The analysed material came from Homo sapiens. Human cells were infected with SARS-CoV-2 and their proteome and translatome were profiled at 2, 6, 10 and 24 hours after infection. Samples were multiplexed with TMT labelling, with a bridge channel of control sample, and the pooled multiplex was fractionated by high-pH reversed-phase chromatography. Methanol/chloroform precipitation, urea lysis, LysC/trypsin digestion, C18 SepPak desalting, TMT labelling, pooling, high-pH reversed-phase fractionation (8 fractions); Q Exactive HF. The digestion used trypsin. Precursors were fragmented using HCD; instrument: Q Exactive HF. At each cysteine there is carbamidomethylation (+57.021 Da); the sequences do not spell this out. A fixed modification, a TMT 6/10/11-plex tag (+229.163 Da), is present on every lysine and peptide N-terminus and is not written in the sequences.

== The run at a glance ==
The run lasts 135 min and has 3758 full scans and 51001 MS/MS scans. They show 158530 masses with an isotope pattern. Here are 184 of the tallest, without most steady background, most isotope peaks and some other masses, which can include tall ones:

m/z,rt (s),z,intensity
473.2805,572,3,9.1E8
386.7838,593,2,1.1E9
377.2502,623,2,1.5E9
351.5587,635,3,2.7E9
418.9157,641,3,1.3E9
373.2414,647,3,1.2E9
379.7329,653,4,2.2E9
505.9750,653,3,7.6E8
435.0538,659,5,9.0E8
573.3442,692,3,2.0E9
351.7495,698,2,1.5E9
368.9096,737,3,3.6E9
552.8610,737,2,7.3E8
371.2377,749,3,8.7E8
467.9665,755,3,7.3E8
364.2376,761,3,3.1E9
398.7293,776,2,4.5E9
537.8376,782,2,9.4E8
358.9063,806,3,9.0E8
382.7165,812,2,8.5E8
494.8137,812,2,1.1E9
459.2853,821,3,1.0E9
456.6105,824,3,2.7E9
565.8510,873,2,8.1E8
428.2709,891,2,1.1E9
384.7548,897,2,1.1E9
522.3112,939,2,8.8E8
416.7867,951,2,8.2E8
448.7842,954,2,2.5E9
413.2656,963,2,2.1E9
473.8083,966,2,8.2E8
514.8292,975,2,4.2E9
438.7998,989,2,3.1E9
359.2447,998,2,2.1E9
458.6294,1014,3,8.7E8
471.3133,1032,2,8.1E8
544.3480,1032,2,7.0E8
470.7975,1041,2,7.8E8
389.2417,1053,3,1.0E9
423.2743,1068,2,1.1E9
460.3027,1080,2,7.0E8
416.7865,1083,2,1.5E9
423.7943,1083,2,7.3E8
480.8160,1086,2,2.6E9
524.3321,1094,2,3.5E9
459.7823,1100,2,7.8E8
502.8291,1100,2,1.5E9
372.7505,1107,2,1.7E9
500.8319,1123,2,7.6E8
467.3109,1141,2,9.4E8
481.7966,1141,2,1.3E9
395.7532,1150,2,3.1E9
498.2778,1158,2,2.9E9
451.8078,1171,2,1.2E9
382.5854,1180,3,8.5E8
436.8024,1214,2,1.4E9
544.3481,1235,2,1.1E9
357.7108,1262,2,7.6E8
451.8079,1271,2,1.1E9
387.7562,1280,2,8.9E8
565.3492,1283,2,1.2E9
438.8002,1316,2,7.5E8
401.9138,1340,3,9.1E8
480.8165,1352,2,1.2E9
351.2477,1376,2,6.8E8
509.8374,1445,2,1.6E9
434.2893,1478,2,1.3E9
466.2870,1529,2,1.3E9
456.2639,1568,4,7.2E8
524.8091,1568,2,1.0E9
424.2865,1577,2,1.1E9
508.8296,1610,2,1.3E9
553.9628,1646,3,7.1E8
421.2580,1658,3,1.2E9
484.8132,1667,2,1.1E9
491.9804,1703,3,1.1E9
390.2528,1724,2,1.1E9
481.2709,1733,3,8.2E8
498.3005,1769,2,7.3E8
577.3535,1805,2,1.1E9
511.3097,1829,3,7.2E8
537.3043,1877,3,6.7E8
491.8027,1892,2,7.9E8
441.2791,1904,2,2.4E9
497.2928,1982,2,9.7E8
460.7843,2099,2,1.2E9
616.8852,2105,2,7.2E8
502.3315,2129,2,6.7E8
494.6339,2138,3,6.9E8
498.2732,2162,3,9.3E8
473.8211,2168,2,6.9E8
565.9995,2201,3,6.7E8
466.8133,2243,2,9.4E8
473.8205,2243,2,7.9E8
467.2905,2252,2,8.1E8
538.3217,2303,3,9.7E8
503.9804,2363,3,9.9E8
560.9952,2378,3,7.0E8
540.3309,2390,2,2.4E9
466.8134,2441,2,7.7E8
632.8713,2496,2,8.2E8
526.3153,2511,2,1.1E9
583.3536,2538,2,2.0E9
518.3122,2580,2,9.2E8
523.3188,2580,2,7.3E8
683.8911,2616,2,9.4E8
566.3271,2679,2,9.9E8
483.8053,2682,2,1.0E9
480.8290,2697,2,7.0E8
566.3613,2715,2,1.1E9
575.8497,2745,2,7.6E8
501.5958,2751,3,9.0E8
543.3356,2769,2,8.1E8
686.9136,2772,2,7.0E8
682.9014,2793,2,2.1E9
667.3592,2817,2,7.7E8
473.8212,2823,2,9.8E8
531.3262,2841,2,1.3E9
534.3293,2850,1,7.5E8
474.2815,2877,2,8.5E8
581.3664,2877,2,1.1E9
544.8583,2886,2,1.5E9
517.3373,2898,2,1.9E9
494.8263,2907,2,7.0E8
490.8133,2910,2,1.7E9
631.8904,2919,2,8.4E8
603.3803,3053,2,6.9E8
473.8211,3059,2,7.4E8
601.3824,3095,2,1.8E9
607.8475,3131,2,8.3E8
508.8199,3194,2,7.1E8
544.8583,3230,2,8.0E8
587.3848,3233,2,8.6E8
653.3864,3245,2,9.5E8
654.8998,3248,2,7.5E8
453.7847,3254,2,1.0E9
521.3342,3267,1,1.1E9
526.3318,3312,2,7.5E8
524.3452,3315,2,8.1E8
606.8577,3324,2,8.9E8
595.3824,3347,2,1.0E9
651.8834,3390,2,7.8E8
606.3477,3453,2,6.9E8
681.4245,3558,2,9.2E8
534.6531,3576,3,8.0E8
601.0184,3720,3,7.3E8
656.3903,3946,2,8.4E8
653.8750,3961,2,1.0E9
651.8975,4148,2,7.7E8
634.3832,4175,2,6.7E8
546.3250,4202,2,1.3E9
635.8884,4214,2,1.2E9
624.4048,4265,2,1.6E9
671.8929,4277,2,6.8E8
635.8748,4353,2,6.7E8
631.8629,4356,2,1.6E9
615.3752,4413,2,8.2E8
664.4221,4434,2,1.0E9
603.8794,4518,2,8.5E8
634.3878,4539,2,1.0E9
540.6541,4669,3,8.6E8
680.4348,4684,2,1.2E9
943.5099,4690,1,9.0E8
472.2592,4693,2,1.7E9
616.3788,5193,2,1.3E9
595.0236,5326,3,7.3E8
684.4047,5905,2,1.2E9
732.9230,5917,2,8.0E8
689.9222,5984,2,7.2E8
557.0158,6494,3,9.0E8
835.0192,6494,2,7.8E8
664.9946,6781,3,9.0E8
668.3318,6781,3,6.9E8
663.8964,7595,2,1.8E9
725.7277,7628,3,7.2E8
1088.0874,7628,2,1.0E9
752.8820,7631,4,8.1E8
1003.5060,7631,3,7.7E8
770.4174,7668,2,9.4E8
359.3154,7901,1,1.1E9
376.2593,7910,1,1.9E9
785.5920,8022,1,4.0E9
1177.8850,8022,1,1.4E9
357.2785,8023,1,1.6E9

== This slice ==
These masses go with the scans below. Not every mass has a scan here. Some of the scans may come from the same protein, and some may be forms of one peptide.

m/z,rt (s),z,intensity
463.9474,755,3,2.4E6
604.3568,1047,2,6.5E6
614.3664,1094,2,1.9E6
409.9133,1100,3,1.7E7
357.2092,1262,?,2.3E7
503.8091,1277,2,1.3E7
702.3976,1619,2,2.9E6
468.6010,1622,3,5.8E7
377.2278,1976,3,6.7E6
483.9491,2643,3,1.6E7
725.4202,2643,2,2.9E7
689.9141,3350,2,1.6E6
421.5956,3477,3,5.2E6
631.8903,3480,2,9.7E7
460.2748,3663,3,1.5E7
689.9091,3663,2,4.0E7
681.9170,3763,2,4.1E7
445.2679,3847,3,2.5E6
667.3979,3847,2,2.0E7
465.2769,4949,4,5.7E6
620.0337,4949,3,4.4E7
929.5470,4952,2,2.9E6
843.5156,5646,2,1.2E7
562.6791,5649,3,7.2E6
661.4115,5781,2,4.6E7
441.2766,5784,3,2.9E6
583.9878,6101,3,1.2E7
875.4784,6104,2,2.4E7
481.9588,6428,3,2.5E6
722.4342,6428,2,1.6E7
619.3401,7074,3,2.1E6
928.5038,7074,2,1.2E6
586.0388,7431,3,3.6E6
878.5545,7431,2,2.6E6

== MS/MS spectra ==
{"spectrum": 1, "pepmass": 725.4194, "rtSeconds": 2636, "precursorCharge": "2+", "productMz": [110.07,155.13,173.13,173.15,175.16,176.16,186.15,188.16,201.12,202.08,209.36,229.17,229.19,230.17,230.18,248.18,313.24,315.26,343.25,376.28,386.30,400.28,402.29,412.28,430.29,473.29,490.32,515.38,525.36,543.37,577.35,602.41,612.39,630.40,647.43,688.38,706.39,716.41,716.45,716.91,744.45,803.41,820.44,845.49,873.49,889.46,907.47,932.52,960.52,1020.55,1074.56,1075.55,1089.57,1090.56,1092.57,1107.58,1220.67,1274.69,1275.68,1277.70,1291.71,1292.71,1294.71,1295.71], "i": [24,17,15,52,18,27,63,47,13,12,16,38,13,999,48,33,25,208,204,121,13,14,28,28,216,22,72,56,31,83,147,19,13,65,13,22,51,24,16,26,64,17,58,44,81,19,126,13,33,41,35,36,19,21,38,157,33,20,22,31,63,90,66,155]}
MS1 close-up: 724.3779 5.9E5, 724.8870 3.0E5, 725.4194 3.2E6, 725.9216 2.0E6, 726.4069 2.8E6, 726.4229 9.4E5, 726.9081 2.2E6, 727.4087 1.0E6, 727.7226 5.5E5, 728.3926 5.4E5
Interpreted peaks:
230.17 whole tag
430.29 b2
315.26 a1
343.25 b1
1107.58 y8
577.35 y3
907.47 y6
376.28 y1
543.37 b3
873.49 b6
490.32 y2
630.40 b4
744.45 b5
820.44 y5
515.38 a3
706.39 y4
845.49 a6
1020.55 y7
1074.56 b8
960.52 b7
525.36 b3-18
402.29 a2
412.28 b2-18
716.91 precursor-17^2
716.41 precursor-18^2
473.29 y2-17
688.38 y4-18
1090.56 y8-17
602.41 a4
889.46 y6-18
1089.57 y8-18
803.41 y5-17
716.45 a5
173.13 SL-28 internal
612.39 b4-18
201.12 SL internal
932.52 a7
202.08 SN internal
Peptide: ISLSNESNK - near certain, 99%
From: Glycogen phosphorylase, liver form (PYGL, P06737)

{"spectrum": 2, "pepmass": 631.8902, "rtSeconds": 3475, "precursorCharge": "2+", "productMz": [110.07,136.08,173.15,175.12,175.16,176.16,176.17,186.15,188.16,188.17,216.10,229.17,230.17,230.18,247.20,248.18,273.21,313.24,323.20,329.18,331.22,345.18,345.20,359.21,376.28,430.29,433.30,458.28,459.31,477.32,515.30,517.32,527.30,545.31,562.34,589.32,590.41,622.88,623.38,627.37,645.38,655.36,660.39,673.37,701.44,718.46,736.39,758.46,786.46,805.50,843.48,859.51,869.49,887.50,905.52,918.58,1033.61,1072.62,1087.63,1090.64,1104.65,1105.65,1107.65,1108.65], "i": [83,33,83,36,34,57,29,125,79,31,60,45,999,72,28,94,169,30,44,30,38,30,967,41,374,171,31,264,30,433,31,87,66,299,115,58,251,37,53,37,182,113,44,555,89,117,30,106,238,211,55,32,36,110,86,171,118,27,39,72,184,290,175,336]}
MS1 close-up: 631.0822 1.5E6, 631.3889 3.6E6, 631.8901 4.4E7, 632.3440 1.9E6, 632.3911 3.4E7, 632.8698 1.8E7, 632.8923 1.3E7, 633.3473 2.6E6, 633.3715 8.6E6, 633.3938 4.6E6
Interpreted peaks:
230.17 whole tag
345.20 b1
673.37 b4
477.32 y2
376.28 y1
545.31 b3
458.28 b2
590.41 y3
786.46 b5
805.50 y5
645.38 a4
918.58 y6
430.29 a2
718.46 y4
655.36 b4-18
887.50 b6
758.46 a5
701.44 y4-17
517.32 a3
527.30 b3-18
216.10 SQ internal
623.38 precursor-17^2
622.88 precursor-18^2
869.49 b6-18
859.51 a6
329.18 LSQ internal
459.31 y2-18
Peptide: DLSQLTK - very likely, 85%; or DISQLTK - long shot, 10%
From: Glycogen phosphorylase, liver form (PYGL, P06737) (or a close relative)

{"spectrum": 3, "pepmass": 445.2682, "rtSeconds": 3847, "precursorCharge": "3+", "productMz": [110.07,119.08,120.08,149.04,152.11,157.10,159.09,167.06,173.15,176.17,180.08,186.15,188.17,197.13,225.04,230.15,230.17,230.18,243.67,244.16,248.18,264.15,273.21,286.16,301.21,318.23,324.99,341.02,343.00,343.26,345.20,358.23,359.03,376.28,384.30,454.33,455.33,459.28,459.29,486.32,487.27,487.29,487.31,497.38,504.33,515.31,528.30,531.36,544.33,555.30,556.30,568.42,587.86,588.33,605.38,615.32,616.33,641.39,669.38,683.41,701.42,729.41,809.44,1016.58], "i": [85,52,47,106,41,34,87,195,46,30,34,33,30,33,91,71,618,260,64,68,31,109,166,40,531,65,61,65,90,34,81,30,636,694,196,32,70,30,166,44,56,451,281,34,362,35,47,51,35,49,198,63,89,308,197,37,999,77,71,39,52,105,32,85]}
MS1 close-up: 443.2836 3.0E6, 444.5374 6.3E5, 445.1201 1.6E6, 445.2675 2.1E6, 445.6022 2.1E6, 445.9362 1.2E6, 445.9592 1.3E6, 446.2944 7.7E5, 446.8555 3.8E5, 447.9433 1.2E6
Interpreted peaks:
616.33 b3
376.28 y1
230.17 whole tag
301.21 b1
487.29 b2
504.33 y2
588.33 a3
487.31 y2-17
605.38 y3
273.21 a1
459.29 a2
729.41 b4
159.09 immonium W
345.20 y6^3
244.16 y2-17^2
701.42 a4
486.32 y2-18
Peptide: AWELTQK - near certain, 98%
From: Glycogen phosphorylase, liver form (PYGL, P06737)

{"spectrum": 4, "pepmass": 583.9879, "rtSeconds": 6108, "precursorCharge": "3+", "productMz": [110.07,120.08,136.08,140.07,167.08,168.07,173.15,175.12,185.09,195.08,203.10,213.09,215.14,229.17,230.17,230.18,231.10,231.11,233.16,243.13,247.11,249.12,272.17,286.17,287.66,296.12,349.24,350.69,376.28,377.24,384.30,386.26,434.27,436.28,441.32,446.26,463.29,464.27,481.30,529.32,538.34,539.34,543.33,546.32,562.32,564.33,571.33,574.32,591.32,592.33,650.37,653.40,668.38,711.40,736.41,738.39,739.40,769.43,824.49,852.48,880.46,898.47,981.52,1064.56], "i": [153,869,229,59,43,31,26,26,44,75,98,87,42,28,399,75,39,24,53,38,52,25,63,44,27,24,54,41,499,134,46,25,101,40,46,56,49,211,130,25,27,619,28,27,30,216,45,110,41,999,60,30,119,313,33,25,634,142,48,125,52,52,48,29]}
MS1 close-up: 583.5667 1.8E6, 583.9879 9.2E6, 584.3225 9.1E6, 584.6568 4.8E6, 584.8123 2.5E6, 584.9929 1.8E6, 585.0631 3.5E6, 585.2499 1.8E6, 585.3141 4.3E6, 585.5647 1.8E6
Interpreted peaks:
592.33 b3
120.08 immonium F
739.40 b4
539.34 y2
376.28 y1
230.17 whole tag
711.40 a4
136.08 immonium Y
564.33 a3
464.27 b2
769.43 y4
377.24 b1
852.48 b5
668.38 y3
574.32 b3-18
203.10 ET-28 internal
213.09 ET-18 internal
650.37 y3-18
446.26 b2-18
349.24 a1
898.47 y5
880.46 y5-18
824.49 a5
981.52 b6
215.14 LE-28 internal
436.28 a2
231.10 ET internal
243.13 LE internal
1064.56 b7-18
Peptide: FSQFLETEYK - near certain, 99%
From: Glycogen phosphorylase, liver form (PYGL, P06737)

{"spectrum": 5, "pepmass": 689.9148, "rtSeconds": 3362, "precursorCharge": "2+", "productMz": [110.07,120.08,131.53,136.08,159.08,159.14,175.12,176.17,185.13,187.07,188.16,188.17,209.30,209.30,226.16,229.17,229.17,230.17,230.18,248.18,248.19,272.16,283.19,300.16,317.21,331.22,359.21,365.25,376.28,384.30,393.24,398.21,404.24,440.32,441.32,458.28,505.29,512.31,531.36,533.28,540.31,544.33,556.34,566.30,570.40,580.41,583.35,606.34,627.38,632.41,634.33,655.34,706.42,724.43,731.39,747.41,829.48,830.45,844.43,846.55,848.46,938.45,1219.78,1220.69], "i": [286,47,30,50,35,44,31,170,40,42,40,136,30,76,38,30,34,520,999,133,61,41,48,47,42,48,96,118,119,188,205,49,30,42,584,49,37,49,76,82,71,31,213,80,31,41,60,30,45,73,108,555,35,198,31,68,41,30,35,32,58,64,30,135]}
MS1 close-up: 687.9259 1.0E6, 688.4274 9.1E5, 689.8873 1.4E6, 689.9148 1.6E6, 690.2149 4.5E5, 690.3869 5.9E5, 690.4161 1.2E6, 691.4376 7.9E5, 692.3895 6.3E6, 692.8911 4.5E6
Interpreted peaks: none made
Peptide: unassigned

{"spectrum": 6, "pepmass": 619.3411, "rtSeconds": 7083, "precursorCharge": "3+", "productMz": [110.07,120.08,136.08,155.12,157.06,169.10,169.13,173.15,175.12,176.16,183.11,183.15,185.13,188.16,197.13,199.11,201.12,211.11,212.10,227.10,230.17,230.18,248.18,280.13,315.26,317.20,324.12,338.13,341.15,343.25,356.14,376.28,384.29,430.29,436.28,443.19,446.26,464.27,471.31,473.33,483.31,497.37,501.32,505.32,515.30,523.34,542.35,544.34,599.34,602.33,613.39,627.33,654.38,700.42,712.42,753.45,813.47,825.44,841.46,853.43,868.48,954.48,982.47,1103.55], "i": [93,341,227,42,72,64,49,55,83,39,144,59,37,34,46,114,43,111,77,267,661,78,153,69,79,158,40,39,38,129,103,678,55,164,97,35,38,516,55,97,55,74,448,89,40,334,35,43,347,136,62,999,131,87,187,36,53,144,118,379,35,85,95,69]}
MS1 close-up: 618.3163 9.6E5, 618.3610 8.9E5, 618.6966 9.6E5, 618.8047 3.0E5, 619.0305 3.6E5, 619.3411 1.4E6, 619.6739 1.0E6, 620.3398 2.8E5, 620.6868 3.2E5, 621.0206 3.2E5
Interpreted peaks:
376.28 y1
230.17 whole tag
501.32 b3
120.08 immonium F
523.34 y2
712.42 b5
430.29 b2
654.38 y3
343.25 b1
841.46 b6
473.33 a3
315.26 a1
1103.55 b8
483.31 b3-18
813.47 a6
341.15 PNE internal
753.45 y4
868.48 y5
Peptide: ISAPNEFDVMFK - near certain, 99%
From: Cyclic GMP-AMP synthase (CGAS, Q8N884)

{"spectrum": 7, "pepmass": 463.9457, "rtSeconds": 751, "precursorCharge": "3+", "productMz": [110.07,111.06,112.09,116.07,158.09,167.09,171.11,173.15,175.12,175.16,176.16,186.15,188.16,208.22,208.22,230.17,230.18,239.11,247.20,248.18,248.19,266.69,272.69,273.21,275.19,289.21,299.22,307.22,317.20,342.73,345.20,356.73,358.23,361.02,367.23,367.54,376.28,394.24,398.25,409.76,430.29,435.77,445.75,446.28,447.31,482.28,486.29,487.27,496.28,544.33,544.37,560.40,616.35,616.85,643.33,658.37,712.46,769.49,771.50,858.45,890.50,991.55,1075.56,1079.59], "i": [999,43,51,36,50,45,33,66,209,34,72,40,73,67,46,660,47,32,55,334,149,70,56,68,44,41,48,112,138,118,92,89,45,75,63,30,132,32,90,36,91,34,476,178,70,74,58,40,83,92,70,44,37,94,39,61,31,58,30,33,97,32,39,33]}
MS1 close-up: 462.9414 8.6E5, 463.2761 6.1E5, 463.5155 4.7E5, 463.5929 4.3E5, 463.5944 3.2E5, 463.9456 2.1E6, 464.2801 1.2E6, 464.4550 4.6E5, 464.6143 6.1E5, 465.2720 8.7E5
Interpreted peaks:
230.17 whole tag
175.12 y1
317.20 b1
544.33 b3
430.29 b2
266.69 y2^2
658.37 b4
112.09 immonium R-17
158.09 y1-17
289.21 a1
858.45 b6
Peptide: SINNAEKR - very likely, 85%; or none of these - long shot, 15%
From: Small ribosomal subunit protein uS8 (RPS15A, P62244)

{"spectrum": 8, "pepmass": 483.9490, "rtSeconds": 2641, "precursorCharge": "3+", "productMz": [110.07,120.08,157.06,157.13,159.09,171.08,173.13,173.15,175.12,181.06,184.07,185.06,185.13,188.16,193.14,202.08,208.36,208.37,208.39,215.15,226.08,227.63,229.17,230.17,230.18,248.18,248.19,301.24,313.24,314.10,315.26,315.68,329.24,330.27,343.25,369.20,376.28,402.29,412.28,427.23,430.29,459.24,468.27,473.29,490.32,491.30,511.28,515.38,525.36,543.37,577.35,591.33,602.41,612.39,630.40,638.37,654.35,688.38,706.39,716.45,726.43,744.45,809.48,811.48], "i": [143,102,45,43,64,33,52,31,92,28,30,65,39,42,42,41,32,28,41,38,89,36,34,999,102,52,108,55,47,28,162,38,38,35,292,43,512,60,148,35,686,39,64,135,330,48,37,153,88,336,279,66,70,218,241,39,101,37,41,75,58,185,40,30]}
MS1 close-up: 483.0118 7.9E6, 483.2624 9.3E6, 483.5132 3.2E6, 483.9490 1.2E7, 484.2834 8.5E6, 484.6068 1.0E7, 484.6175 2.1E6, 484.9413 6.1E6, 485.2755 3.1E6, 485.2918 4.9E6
Same neutral mass as scan 1, at another charge and at about the same time. Shared peaks include that scan's b2, b3, b4, b5, y1, y2, y3 and y4.
Interpreted peaks:
230.17 whole tag
430.29 b2
376.28 y1
543.37 b3
490.32 y2
343.25 b1
577.35 y3
630.40 b4
612.39 b4-18
744.45 b5
315.26 a1
515.38 a3
412.28 b2-18
473.29 y2-17
525.36 b3-18
716.45 a5
602.41 a4
402.29 a2
726.43 b5-18
202.08 SN internal
706.39 y4
688.38 y4-18
184.07 SN-18 internal
Peptide: ISLSNESNK - near certain, 99%
From: Glycogen phosphorylase, liver form (PYGL, P06737)

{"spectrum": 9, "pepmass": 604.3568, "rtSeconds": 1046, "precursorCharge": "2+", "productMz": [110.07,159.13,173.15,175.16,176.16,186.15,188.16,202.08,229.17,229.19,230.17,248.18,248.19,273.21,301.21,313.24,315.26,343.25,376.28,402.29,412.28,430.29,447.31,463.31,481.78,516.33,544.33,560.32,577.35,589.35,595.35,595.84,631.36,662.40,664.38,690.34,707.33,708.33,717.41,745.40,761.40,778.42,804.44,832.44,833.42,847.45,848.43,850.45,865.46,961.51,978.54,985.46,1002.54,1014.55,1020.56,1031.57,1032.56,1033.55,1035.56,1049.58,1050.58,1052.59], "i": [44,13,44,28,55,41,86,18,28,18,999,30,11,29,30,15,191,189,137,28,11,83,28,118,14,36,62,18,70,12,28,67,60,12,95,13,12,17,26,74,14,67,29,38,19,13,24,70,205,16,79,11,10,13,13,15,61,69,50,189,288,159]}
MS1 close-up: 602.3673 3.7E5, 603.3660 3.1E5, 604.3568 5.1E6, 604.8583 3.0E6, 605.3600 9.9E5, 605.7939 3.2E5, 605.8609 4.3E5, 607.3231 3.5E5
Interpreted peaks:
230.17 whole tag
865.46 y6
315.26 a1
343.25 b1
376.28 y1
463.31 y2
664.38 y4
430.29 b2
745.40 b5
577.35 y3
595.84 precursor-17^2
778.42 y5
544.33 b3
631.36 b4
832.44 b6
516.33 a3
804.44 a6
402.29 a2
595.35 precursor-18^2
717.41 a5
848.43 y6-17
560.32 y3-17
761.40 y5-17
847.45 y6-18
412.28 b2-18
Peptide: LSNSNSK - near certain, 99%
From: DNA ligase 3 (LIG3, P49916)

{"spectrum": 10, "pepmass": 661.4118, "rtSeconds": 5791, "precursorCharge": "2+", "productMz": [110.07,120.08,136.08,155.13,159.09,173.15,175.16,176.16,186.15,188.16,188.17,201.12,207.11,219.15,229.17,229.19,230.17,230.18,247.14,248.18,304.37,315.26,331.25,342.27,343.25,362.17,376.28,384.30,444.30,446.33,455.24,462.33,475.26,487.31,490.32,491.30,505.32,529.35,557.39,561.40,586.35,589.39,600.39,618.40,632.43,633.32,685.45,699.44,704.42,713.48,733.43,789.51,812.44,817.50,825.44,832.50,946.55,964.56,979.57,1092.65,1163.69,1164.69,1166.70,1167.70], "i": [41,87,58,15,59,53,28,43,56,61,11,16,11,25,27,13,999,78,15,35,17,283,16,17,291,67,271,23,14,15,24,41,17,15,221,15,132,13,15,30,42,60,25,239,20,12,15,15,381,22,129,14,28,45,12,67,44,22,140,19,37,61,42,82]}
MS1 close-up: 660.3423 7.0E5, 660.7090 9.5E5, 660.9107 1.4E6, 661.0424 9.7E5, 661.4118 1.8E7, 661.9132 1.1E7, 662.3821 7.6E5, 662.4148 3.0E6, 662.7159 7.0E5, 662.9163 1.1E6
Interpreted peaks:
230.17 whole tag
704.42 b4
343.25 b1
315.26 a1
376.28 y1
618.40 y3
490.32 b2
979.57 y6
505.32 y2
733.43 y4
120.08 immonium F
362.17 FVD internal
832.50 y5
589.39 b3
817.50 b5
946.55 b6
462.33 a2
561.40 a3
600.39 y3-18
219.15 FV-28 internal
475.26 FVDI internal
487.31 y2-18
247.14 FV internal
789.51 a5
Peptide: IFVDIEK - near certain, 99%
From: Glycogen phosphorylase, liver form (PYGL, P06737)

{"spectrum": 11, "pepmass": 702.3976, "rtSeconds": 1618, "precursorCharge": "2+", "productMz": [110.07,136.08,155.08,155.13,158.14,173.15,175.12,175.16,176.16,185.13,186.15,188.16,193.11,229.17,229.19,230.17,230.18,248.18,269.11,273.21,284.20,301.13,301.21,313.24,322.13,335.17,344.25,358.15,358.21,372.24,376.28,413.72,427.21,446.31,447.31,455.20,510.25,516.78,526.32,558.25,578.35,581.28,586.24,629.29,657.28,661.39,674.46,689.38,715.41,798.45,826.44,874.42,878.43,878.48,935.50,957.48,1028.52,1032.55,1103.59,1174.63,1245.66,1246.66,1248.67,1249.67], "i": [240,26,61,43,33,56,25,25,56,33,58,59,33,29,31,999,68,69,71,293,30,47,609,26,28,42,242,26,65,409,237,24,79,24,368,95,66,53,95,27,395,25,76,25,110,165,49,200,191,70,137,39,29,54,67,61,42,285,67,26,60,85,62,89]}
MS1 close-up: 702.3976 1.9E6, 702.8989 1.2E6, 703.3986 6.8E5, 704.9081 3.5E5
Interpreted peaks:
230.17 whole tag
301.21 b1
372.24 b2
578.35 y3
447.31 y2
273.21 a1
1032.55 y7
344.25 a2
110.07 immonium H
376.28 y1
689.38 b5
715.41 y4
661.39 a5
826.44 b6
657.28 PGYHMA internal
526.32 b4
455.20 PGYH internal
586.24 PGYHM internal
269.11 HM internal
798.45 a6
1103.59 y8
935.50 y6
358.21 y4^2
155.08 PG internal
957.48 b7
878.48 y5
516.78 y7^2
301.13 YH internal
1028.52 b8
136.08 immonium Y
358.15 GYH internal
413.72 b6^2
Peptide: AAPGYHMAK - near certain, 99%
From: Glycogen phosphorylase, liver form (PYGL, P06737) (or a close relative)

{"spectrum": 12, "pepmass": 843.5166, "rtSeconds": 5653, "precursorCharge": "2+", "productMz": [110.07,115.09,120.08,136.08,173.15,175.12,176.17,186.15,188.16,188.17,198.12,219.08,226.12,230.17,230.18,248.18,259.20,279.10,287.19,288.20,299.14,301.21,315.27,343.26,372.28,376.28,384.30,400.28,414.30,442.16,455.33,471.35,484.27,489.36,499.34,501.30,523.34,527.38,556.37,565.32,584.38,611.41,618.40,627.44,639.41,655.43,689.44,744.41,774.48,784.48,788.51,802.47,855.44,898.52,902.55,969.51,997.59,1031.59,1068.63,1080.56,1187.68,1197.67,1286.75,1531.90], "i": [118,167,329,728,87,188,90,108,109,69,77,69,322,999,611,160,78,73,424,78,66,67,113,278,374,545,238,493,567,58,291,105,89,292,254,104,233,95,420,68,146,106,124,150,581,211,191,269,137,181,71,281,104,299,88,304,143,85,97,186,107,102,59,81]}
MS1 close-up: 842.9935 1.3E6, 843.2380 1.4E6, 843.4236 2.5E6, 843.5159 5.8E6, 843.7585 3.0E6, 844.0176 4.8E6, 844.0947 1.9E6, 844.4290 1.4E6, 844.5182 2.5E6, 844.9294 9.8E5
Interpreted peaks:
230.17 whole tag
376.28 y1
400.28 b2
287.19 b1
556.37 b4
372.28 a2
898.52 b7
489.36 y2
499.34 b3
655.43 b5
689.44 y4
784.48 b6
627.44 a5
997.59 b8
618.40 y3
1187.68 y9
471.35 a3
1197.67 b10
1068.63 b9
902.55 y6
1031.59 y7
259.20 a1
788.51 y5
1286.75 y10
Peptide: GIVGVENVAELK - near certain, 99%
From: Glycogen phosphorylase, liver form (PYGL, P06737)

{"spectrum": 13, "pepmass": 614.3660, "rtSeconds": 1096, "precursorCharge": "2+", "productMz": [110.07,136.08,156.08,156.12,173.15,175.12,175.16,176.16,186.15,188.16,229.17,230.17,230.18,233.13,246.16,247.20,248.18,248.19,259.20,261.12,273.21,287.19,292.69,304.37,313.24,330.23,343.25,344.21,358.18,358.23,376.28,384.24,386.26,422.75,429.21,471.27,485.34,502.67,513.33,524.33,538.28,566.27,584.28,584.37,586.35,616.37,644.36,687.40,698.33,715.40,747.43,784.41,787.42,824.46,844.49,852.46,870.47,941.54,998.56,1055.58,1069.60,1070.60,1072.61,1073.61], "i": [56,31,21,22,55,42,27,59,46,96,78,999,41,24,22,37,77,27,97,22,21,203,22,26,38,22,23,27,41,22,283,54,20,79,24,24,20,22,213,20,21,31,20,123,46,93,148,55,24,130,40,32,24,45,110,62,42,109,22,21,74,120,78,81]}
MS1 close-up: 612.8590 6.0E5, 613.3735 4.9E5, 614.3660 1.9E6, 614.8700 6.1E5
Interpreted peaks:
230.17 whole tag
376.28 y1
513.33 y2
287.19 b1
644.36 b4
715.40 b5
584.37 y3
844.49 y5
941.54 y6
259.20 a1
616.37 a4
422.75 y5^2
852.46 b6
110.07 immonium H
687.40 a5
384.24 b2
824.46 a6
358.18 PPY internal
747.43 y4
136.08 immonium Y
566.27 PPYAH internal
429.21 PPYA internal
471.27 y6^2
Peptide: GPPYAHK - near certain, 99%
From: Dolichyl-diphosphooligosaccharide--protein glycosyltransferase subunit MAGT1 (MAGT1, Q9H0U3) (or a close relative)

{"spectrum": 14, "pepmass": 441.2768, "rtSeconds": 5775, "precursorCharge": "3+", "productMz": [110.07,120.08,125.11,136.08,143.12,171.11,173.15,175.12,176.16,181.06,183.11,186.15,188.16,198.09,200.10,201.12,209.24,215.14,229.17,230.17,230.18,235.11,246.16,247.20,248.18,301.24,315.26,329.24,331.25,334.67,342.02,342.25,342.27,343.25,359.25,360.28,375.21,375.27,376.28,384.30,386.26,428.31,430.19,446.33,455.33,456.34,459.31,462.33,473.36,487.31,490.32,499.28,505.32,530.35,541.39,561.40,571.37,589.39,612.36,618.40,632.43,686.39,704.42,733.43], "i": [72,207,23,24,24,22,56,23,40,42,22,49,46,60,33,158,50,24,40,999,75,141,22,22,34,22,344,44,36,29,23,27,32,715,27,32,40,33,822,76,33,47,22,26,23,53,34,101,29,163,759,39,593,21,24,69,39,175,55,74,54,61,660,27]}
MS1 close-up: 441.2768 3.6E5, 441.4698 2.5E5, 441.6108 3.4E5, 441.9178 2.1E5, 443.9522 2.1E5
Same neutral mass as scan 10, at another charge and at about the same time. Recurring here: that scan's b1, b2, b3, b4, y1, y2, y3 and y4.
Interpreted peaks:
230.17 whole tag
376.28 y1
490.32 b2
343.25 b1
704.42 b4
505.32 y2
315.26 a1
120.08 immonium F
589.39 b3
487.31 y2-18
462.33 a2
618.40 y3
561.40 a3
359.25 y1-17
733.43 y4
Peptide: IFVDIEK - near certain, 99%
From: Glycogen phosphorylase, liver form (PYGL, P06737)

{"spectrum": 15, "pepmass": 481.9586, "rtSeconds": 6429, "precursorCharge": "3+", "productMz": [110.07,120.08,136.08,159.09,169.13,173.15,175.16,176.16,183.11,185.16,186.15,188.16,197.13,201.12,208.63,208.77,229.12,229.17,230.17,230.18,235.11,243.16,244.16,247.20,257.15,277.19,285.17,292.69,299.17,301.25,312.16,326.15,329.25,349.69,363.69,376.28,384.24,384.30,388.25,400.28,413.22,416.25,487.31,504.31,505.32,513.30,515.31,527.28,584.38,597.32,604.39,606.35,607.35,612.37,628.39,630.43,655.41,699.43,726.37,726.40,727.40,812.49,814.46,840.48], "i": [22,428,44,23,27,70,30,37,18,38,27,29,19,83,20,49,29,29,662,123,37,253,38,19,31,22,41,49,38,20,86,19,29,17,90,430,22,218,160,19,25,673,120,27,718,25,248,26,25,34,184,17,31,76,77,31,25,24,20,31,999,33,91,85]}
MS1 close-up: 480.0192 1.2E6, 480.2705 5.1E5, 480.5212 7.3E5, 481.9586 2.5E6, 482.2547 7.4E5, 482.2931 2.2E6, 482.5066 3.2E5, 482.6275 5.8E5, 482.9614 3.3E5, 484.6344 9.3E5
Interpreted peaks:
727.40 b4
505.32 y2
416.25 b1
230.17 whole tag
376.28 y1
604.39 y3
388.25 a1
487.31 y2-18
312.16 PVD internal
840.48 b5
201.12 DL-28 internal
612.37 b3
244.16 y2-18^2
812.49 a5
229.12 DL internal
169.13 PV-28 internal
584.38 a3
513.30 b2
159.09 immonium W
197.13 PV internal
Peptide: WPVDLVEK - near certain, 99%
From: Glycogen phosphorylase, liver form (PYGL, P06737)

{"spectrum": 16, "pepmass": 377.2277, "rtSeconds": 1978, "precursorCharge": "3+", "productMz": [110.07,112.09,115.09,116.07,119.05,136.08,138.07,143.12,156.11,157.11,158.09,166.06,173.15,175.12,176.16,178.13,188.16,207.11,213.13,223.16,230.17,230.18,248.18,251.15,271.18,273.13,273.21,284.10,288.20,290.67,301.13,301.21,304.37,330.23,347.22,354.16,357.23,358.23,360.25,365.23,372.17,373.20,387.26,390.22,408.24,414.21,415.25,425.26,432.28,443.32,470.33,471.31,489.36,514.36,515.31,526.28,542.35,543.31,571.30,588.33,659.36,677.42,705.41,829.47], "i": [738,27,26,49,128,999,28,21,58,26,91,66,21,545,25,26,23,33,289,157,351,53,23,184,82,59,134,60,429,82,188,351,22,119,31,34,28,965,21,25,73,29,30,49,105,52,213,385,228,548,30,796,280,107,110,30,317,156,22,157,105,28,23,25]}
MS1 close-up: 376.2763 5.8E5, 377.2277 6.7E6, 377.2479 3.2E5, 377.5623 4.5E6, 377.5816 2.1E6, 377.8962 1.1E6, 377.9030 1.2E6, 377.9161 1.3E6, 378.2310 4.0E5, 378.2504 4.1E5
Interpreted peaks:
136.08 immonium Y
358.23 b2
471.31 b3
110.07 immonium H
443.32 a3
175.12 y1
288.20 y2
425.26 y3
230.17 whole tag
301.21 b1
542.35 b4
213.13 y3^2
301.13 YH internal
251.15 HL internal
223.16 HL-28 internal
588.33 y4
273.21 a1
330.23 a2
514.36 a4
408.24 y3-17
659.36 y5
158.09 y1-17
271.18 y2-17
372.17 AYH internal
273.13 YH-28 internal
414.21 YHL internal
677.42 a5
112.09 immonium R-17
157.11 y1-18
829.47 y7
705.41 b5
571.30 y4-17
Peptide: AGLAYHLR - near certain, 99%
From: Zinc finger protein 512 (ZNF512, Q96ME7)

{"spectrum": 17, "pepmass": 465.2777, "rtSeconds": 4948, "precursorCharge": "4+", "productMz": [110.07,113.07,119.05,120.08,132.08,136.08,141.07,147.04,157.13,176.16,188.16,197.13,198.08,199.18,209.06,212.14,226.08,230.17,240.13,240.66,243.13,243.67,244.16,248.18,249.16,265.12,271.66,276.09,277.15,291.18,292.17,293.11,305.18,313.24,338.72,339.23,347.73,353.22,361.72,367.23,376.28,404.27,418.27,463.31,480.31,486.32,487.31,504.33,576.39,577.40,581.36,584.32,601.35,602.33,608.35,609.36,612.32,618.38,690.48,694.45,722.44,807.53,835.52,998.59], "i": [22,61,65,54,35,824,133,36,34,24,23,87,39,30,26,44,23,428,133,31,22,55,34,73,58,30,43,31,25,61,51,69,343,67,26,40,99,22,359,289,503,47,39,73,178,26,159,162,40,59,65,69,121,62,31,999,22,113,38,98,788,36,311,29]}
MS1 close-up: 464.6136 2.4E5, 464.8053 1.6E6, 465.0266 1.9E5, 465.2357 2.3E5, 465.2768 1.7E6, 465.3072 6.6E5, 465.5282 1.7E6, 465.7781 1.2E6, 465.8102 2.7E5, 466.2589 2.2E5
Interpreted peaks:
609.36 b3
136.08 immonium Y
722.44 b4
376.28 y1
230.17 whole tag
361.72 b4^2
305.18 b3^2
835.52 b5
367.23 b1
480.31 b2
504.33 y2
487.31 y2-17
601.35 y3-17
618.38 y3
694.45 a4
293.11 YE internal
581.36 a3
249.16 IY-28 internal
339.23 a1
418.27 b5^2
807.53 a5
244.16 y2-17^2
240.66 b2^2
265.12 YE-28 internal
998.59 b6
486.32 y2-18
277.15 IY internal
243.13 LE internal
110.07 immonium H
Peptide: HLEIIYEINQK - near certain, 99%
From: Glycogen phosphorylase, liver form (PYGL, P06737)

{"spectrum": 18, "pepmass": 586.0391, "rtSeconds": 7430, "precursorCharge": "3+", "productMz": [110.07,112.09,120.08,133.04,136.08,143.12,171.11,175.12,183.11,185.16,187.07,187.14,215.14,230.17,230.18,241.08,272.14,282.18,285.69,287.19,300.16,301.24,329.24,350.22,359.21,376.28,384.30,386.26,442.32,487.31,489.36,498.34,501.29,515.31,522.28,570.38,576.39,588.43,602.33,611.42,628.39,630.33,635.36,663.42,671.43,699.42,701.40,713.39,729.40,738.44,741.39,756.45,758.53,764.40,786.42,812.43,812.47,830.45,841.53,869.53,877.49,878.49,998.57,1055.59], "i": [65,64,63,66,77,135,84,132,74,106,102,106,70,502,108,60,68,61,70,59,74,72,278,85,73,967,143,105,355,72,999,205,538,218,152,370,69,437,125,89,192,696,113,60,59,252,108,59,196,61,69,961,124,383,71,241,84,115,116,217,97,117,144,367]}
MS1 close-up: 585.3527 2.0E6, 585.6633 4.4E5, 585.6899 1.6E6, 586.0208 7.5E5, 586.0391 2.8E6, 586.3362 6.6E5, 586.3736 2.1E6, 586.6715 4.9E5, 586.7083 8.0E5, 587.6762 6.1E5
Interpreted peaks:
489.36 y2
376.28 y1
756.45 b5
230.17 whole tag
588.43 y3
570.38 b3
1055.59 b8
442.32 b2
329.24 b1
699.42 b4
869.53 b6
998.57 b7
143.12 GL-28 internal
758.53 y5
841.53 a6
187.07 EG internal
171.11 GL internal
300.16 EGL internal
301.24 a1
738.44 b5-18
671.43 a4
Peptide: VIQEGLEGLVLK - near certain, 99%
From: DNA ligase 3 (LIG3, P49916)

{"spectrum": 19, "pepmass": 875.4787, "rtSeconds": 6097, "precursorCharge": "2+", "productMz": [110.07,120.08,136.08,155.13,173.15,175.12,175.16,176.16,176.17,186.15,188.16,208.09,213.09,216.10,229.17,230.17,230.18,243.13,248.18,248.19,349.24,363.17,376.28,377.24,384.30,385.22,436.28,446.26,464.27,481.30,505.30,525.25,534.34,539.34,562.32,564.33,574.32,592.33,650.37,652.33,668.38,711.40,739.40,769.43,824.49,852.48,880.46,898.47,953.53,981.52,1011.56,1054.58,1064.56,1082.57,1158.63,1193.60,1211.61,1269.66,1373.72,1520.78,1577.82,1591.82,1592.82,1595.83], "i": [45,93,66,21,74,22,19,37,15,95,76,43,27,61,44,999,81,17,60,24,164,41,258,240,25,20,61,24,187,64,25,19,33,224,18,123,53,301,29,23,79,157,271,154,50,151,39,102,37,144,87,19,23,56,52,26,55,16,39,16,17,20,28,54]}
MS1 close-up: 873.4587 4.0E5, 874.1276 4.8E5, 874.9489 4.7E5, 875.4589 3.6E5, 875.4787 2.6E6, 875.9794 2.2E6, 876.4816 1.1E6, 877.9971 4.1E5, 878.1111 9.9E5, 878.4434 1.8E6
Same neutral mass as scan 4, at another charge and at about the same time. The peaks in common include that scan's b4, b5, b6, y1, y2, y3, y4 and y5.
Interpreted peaks:
230.17 whole tag
592.33 b3
739.40 b4
376.28 y1
377.24 b1
539.34 y2
464.27 b2
349.24 a1
711.40 a4
769.43 y4
852.48 b5
981.52 b6
564.33 a3
898.47 y5
120.08 immonium F
1011.56 y6
668.38 y3
136.08 immonium Y
216.10 SQ internal
436.28 a2
1082.57 b7
1211.61 b8
574.32 b3-18
1158.63 y7
824.49 a5
363.17 SQF internal
880.46 y5-18
1373.72 y9
953.53 a6
650.37 y3-18
1193.60 b8-18
446.26 b2-18
1064.56 b7-18
1054.58 a7
243.13 LE internal
1269.66 y8-17
Peptide: FSQFLETEYK - near certain, 99%
From: Glycogen phosphorylase, liver form (PYGL, P06737)

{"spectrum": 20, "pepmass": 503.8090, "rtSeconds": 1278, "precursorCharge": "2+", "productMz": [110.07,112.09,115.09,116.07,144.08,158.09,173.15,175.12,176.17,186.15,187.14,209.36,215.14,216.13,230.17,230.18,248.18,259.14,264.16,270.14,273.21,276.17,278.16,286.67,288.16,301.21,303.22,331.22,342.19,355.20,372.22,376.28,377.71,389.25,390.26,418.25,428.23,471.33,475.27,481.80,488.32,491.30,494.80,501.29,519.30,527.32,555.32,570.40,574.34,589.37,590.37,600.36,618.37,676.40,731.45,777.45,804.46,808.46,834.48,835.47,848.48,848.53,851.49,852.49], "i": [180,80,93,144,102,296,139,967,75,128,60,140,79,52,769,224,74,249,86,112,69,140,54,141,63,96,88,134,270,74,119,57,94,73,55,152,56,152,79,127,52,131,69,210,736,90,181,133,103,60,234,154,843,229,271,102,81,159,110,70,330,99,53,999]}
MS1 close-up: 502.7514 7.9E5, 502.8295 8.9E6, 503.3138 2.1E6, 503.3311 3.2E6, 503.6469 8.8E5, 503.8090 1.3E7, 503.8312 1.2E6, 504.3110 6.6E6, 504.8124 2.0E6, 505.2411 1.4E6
Interpreted peaks:
175.12 y1
618.37 b4
230.17 whole tag
519.30 b3
158.09 y1-17
731.45 b5
259.14 y2-17
590.37 a4
676.40 y6
501.29 b3-18
600.36 b4-18
418.25 b2
286.67 y5-17^2
276.17 y2
331.22 b1
491.30 a3
372.22 y3-17
270.14 STV-18 internal
303.22 a1
112.09 immonium R-17
215.14 LT internal
389.25 y3
494.80 precursor-18^2
288.16 STV internal
187.14 LT-28 internal
589.37 y5
488.32 y4
Peptide: TSTVLTR - near certain, 99%
From: PDZ and LIM domain protein 7 (PDLIM7, Q9NR12)

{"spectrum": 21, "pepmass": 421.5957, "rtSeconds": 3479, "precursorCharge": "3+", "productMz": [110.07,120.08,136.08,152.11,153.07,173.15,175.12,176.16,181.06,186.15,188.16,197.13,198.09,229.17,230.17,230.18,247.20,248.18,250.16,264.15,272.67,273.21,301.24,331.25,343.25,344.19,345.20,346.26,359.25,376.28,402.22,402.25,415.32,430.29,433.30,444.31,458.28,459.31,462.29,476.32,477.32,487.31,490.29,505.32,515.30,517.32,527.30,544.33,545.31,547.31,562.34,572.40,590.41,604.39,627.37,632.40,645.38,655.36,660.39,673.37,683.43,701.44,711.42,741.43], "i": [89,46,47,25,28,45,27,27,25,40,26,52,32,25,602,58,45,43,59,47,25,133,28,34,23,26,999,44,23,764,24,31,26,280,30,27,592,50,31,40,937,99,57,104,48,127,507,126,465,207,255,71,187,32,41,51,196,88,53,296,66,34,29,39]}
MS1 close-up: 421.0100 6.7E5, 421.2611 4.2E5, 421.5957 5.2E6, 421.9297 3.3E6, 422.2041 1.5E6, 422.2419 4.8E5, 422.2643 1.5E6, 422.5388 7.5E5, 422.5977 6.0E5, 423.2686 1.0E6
Same neutral mass as scan 2, in a different charge state and at about the same time. The peaks in common include scan 2's b1, b2, b3, b4, y1, y2 and y3.
Interpreted peaks:
345.20 b1
477.32 y2
376.28 y1
230.17 whole tag
458.28 b2
527.30 b3-18
545.31 b3
673.37 b4
430.29 a2
645.38 a4
590.41 y3
517.32 a3
655.36 b4-18
572.40 y3-18
459.31 y2-18
701.44 y4-17
359.25 y1-17
Peptide: DLSQLTK - very likely, 85%; or DISQLTK - long shot, 10%
From: Glycogen phosphorylase, liver form (PYGL, P06737) (or a close relative)

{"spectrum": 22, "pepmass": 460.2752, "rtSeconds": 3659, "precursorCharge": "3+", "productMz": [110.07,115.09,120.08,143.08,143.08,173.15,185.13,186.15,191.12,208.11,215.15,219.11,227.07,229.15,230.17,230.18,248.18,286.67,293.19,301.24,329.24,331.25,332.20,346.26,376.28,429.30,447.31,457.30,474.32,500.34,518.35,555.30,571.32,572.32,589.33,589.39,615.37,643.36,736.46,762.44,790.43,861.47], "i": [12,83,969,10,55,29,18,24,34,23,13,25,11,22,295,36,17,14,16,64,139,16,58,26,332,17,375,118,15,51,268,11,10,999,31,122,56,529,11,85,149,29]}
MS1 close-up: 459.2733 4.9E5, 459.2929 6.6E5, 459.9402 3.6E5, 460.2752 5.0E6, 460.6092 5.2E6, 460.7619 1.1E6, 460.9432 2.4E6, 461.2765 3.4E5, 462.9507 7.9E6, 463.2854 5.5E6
Interpreted peaks:
572.32 b3
120.08 immonium F
643.36 b4
447.31 y2
376.28 y1
230.17 whole tag
518.35 y3
790.43 b5
329.24 b1
589.39 y4
457.30 b2
762.44 a5
115.09 AA-28 internal
301.24 a1
615.37 a4
143.08 AA internal
500.34 y3-18
191.12 AF-28 internal
861.47 b6
219.11 AF internal
429.30 a2
736.46 y5
555.30 b3-17
Peptide: VQDAFAAAK - near certain, 99%
From: Large neutral amino acids transporter small subunit 1 (SLC7A5, Q01650)

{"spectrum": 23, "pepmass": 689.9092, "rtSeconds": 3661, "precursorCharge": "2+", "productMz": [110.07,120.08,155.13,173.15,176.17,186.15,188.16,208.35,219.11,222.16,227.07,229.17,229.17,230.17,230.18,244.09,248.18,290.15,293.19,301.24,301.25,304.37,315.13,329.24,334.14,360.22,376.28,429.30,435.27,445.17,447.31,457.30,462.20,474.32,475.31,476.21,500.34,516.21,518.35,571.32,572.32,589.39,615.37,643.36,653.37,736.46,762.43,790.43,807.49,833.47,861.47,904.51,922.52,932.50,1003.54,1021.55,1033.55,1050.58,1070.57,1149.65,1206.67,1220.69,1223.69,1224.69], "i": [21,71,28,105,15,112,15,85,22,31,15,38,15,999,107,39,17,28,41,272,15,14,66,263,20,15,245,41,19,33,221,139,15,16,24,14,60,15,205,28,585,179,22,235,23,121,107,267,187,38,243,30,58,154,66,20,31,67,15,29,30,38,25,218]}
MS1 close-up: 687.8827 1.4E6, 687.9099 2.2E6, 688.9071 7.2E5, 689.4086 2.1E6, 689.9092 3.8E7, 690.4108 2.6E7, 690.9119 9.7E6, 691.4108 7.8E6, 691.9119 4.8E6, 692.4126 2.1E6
Same neutral mass as scan 22, in a different charge state and at about the same time. Shared peaks include scan 22's b4, b5, b6, y1, y2, y3, y4 and y5.
Interpreted peaks:
230.17 whole tag
572.32 b3
301.24 a1
790.43 b5
329.24 b1
376.28 y1
861.47 b6
643.36 b4
447.31 y2
518.35 y3
807.49 y6
589.39 y4
932.50 b7
457.30 b2
736.46 y5
762.43 a5
120.08 immonium F
1050.58 y8
315.13 QDA internal
1003.54 b8
500.34 y3-18
922.52 y7
429.30 a2
244.09 QD internal
833.47 a6
1033.55 y8-17
904.51 y7-18
290.15 AFA internal
615.37 a4
219.11 AF internal
334.14 DAF internal
462.20 QDAF internal
Peptide: VQDAFAAAK - near certain, 99%
From: Large neutral amino acids transporter small subunit 1 (SLC7A5, Q01650)

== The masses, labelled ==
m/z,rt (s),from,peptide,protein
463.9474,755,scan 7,SINNAEKR,RPS15A
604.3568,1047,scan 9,LSNSNSK,LIG3
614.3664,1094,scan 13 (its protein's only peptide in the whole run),GPPYAHK,MAGT1 (or a close relative) (rests on one peptide)
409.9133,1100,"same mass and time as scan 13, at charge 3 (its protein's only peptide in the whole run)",GPPYAHK,MAGT1 (or a close relative) (rests on one peptide)
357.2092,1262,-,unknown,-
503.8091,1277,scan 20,TSTVLTR,PDLIM7
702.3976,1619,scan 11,AAPGYHMAK,PYGL (or a close relative)
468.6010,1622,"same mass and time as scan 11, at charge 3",AAPGYHMAK,PYGL (or a close relative)
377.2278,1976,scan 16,AGLAYHLR,ZNF512
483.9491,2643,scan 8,ISLSNESNK,PYGL
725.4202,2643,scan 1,ISLSNESNK,PYGL
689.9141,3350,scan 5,unknown,-
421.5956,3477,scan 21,DLSQLTK,PYGL (or a close relative)
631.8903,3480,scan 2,DLSQLTK,PYGL (or a close relative)
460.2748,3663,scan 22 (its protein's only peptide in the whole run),VQDAFAAAK,SLC7A5 (rests on one peptide)
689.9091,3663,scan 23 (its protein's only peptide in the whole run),VQDAFAAAK,SLC7A5 (rests on one peptide)
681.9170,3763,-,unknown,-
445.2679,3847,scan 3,AWELTQK,PYGL
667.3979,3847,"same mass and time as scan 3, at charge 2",AWELTQK,PYGL
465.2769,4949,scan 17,HLEIIYEINQK,PYGL
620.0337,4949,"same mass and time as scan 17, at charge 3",HLEIIYEINQK,PYGL
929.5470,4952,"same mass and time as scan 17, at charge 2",HLEIIYEINQK,PYGL
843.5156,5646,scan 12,GIVGVENVAELK,PYGL
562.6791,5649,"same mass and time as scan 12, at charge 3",GIVGVENVAELK,PYGL
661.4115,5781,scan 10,IFVDIEK,PYGL
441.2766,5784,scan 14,IFVDIEK,PYGL
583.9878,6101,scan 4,FSQFLETEYK,PYGL
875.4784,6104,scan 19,FSQFLETEYK,PYGL
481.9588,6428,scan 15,WPVDLVEK,PYGL
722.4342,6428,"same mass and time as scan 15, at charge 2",WPVDLVEK,PYGL
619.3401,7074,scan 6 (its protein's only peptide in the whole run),ISAPNEFDVMFK,CGAS (rests on one peptide)
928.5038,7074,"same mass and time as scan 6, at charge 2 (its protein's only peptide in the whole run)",ISAPNEFDVMFK,CGAS (rests on one peptide)
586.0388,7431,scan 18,VIQEGLEGLVLK,LIG3
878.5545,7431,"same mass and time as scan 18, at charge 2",VIQEGLEGLVLK,LIG3

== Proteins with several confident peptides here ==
- Scans 1, 2, 3, 4, 8, 10, 11, 12, 14, 15, 17, 19 and 21: 9 peptides of Glycogen phosphorylase, liver form (PYGL, P06737). These scans cover residues 18-29, 353-359, 365-371, 388-395, 400-410, 515-521, 546-555, 610-618 and 835-843 of its 847 residues. 2 of the peptides could also come from a close relative.
- Scans 9 and 18: 2 peptides of DNA ligase 3 (LIG3, P49916). These scans cover residues 649-660 and 884-890 of its 1009 residues.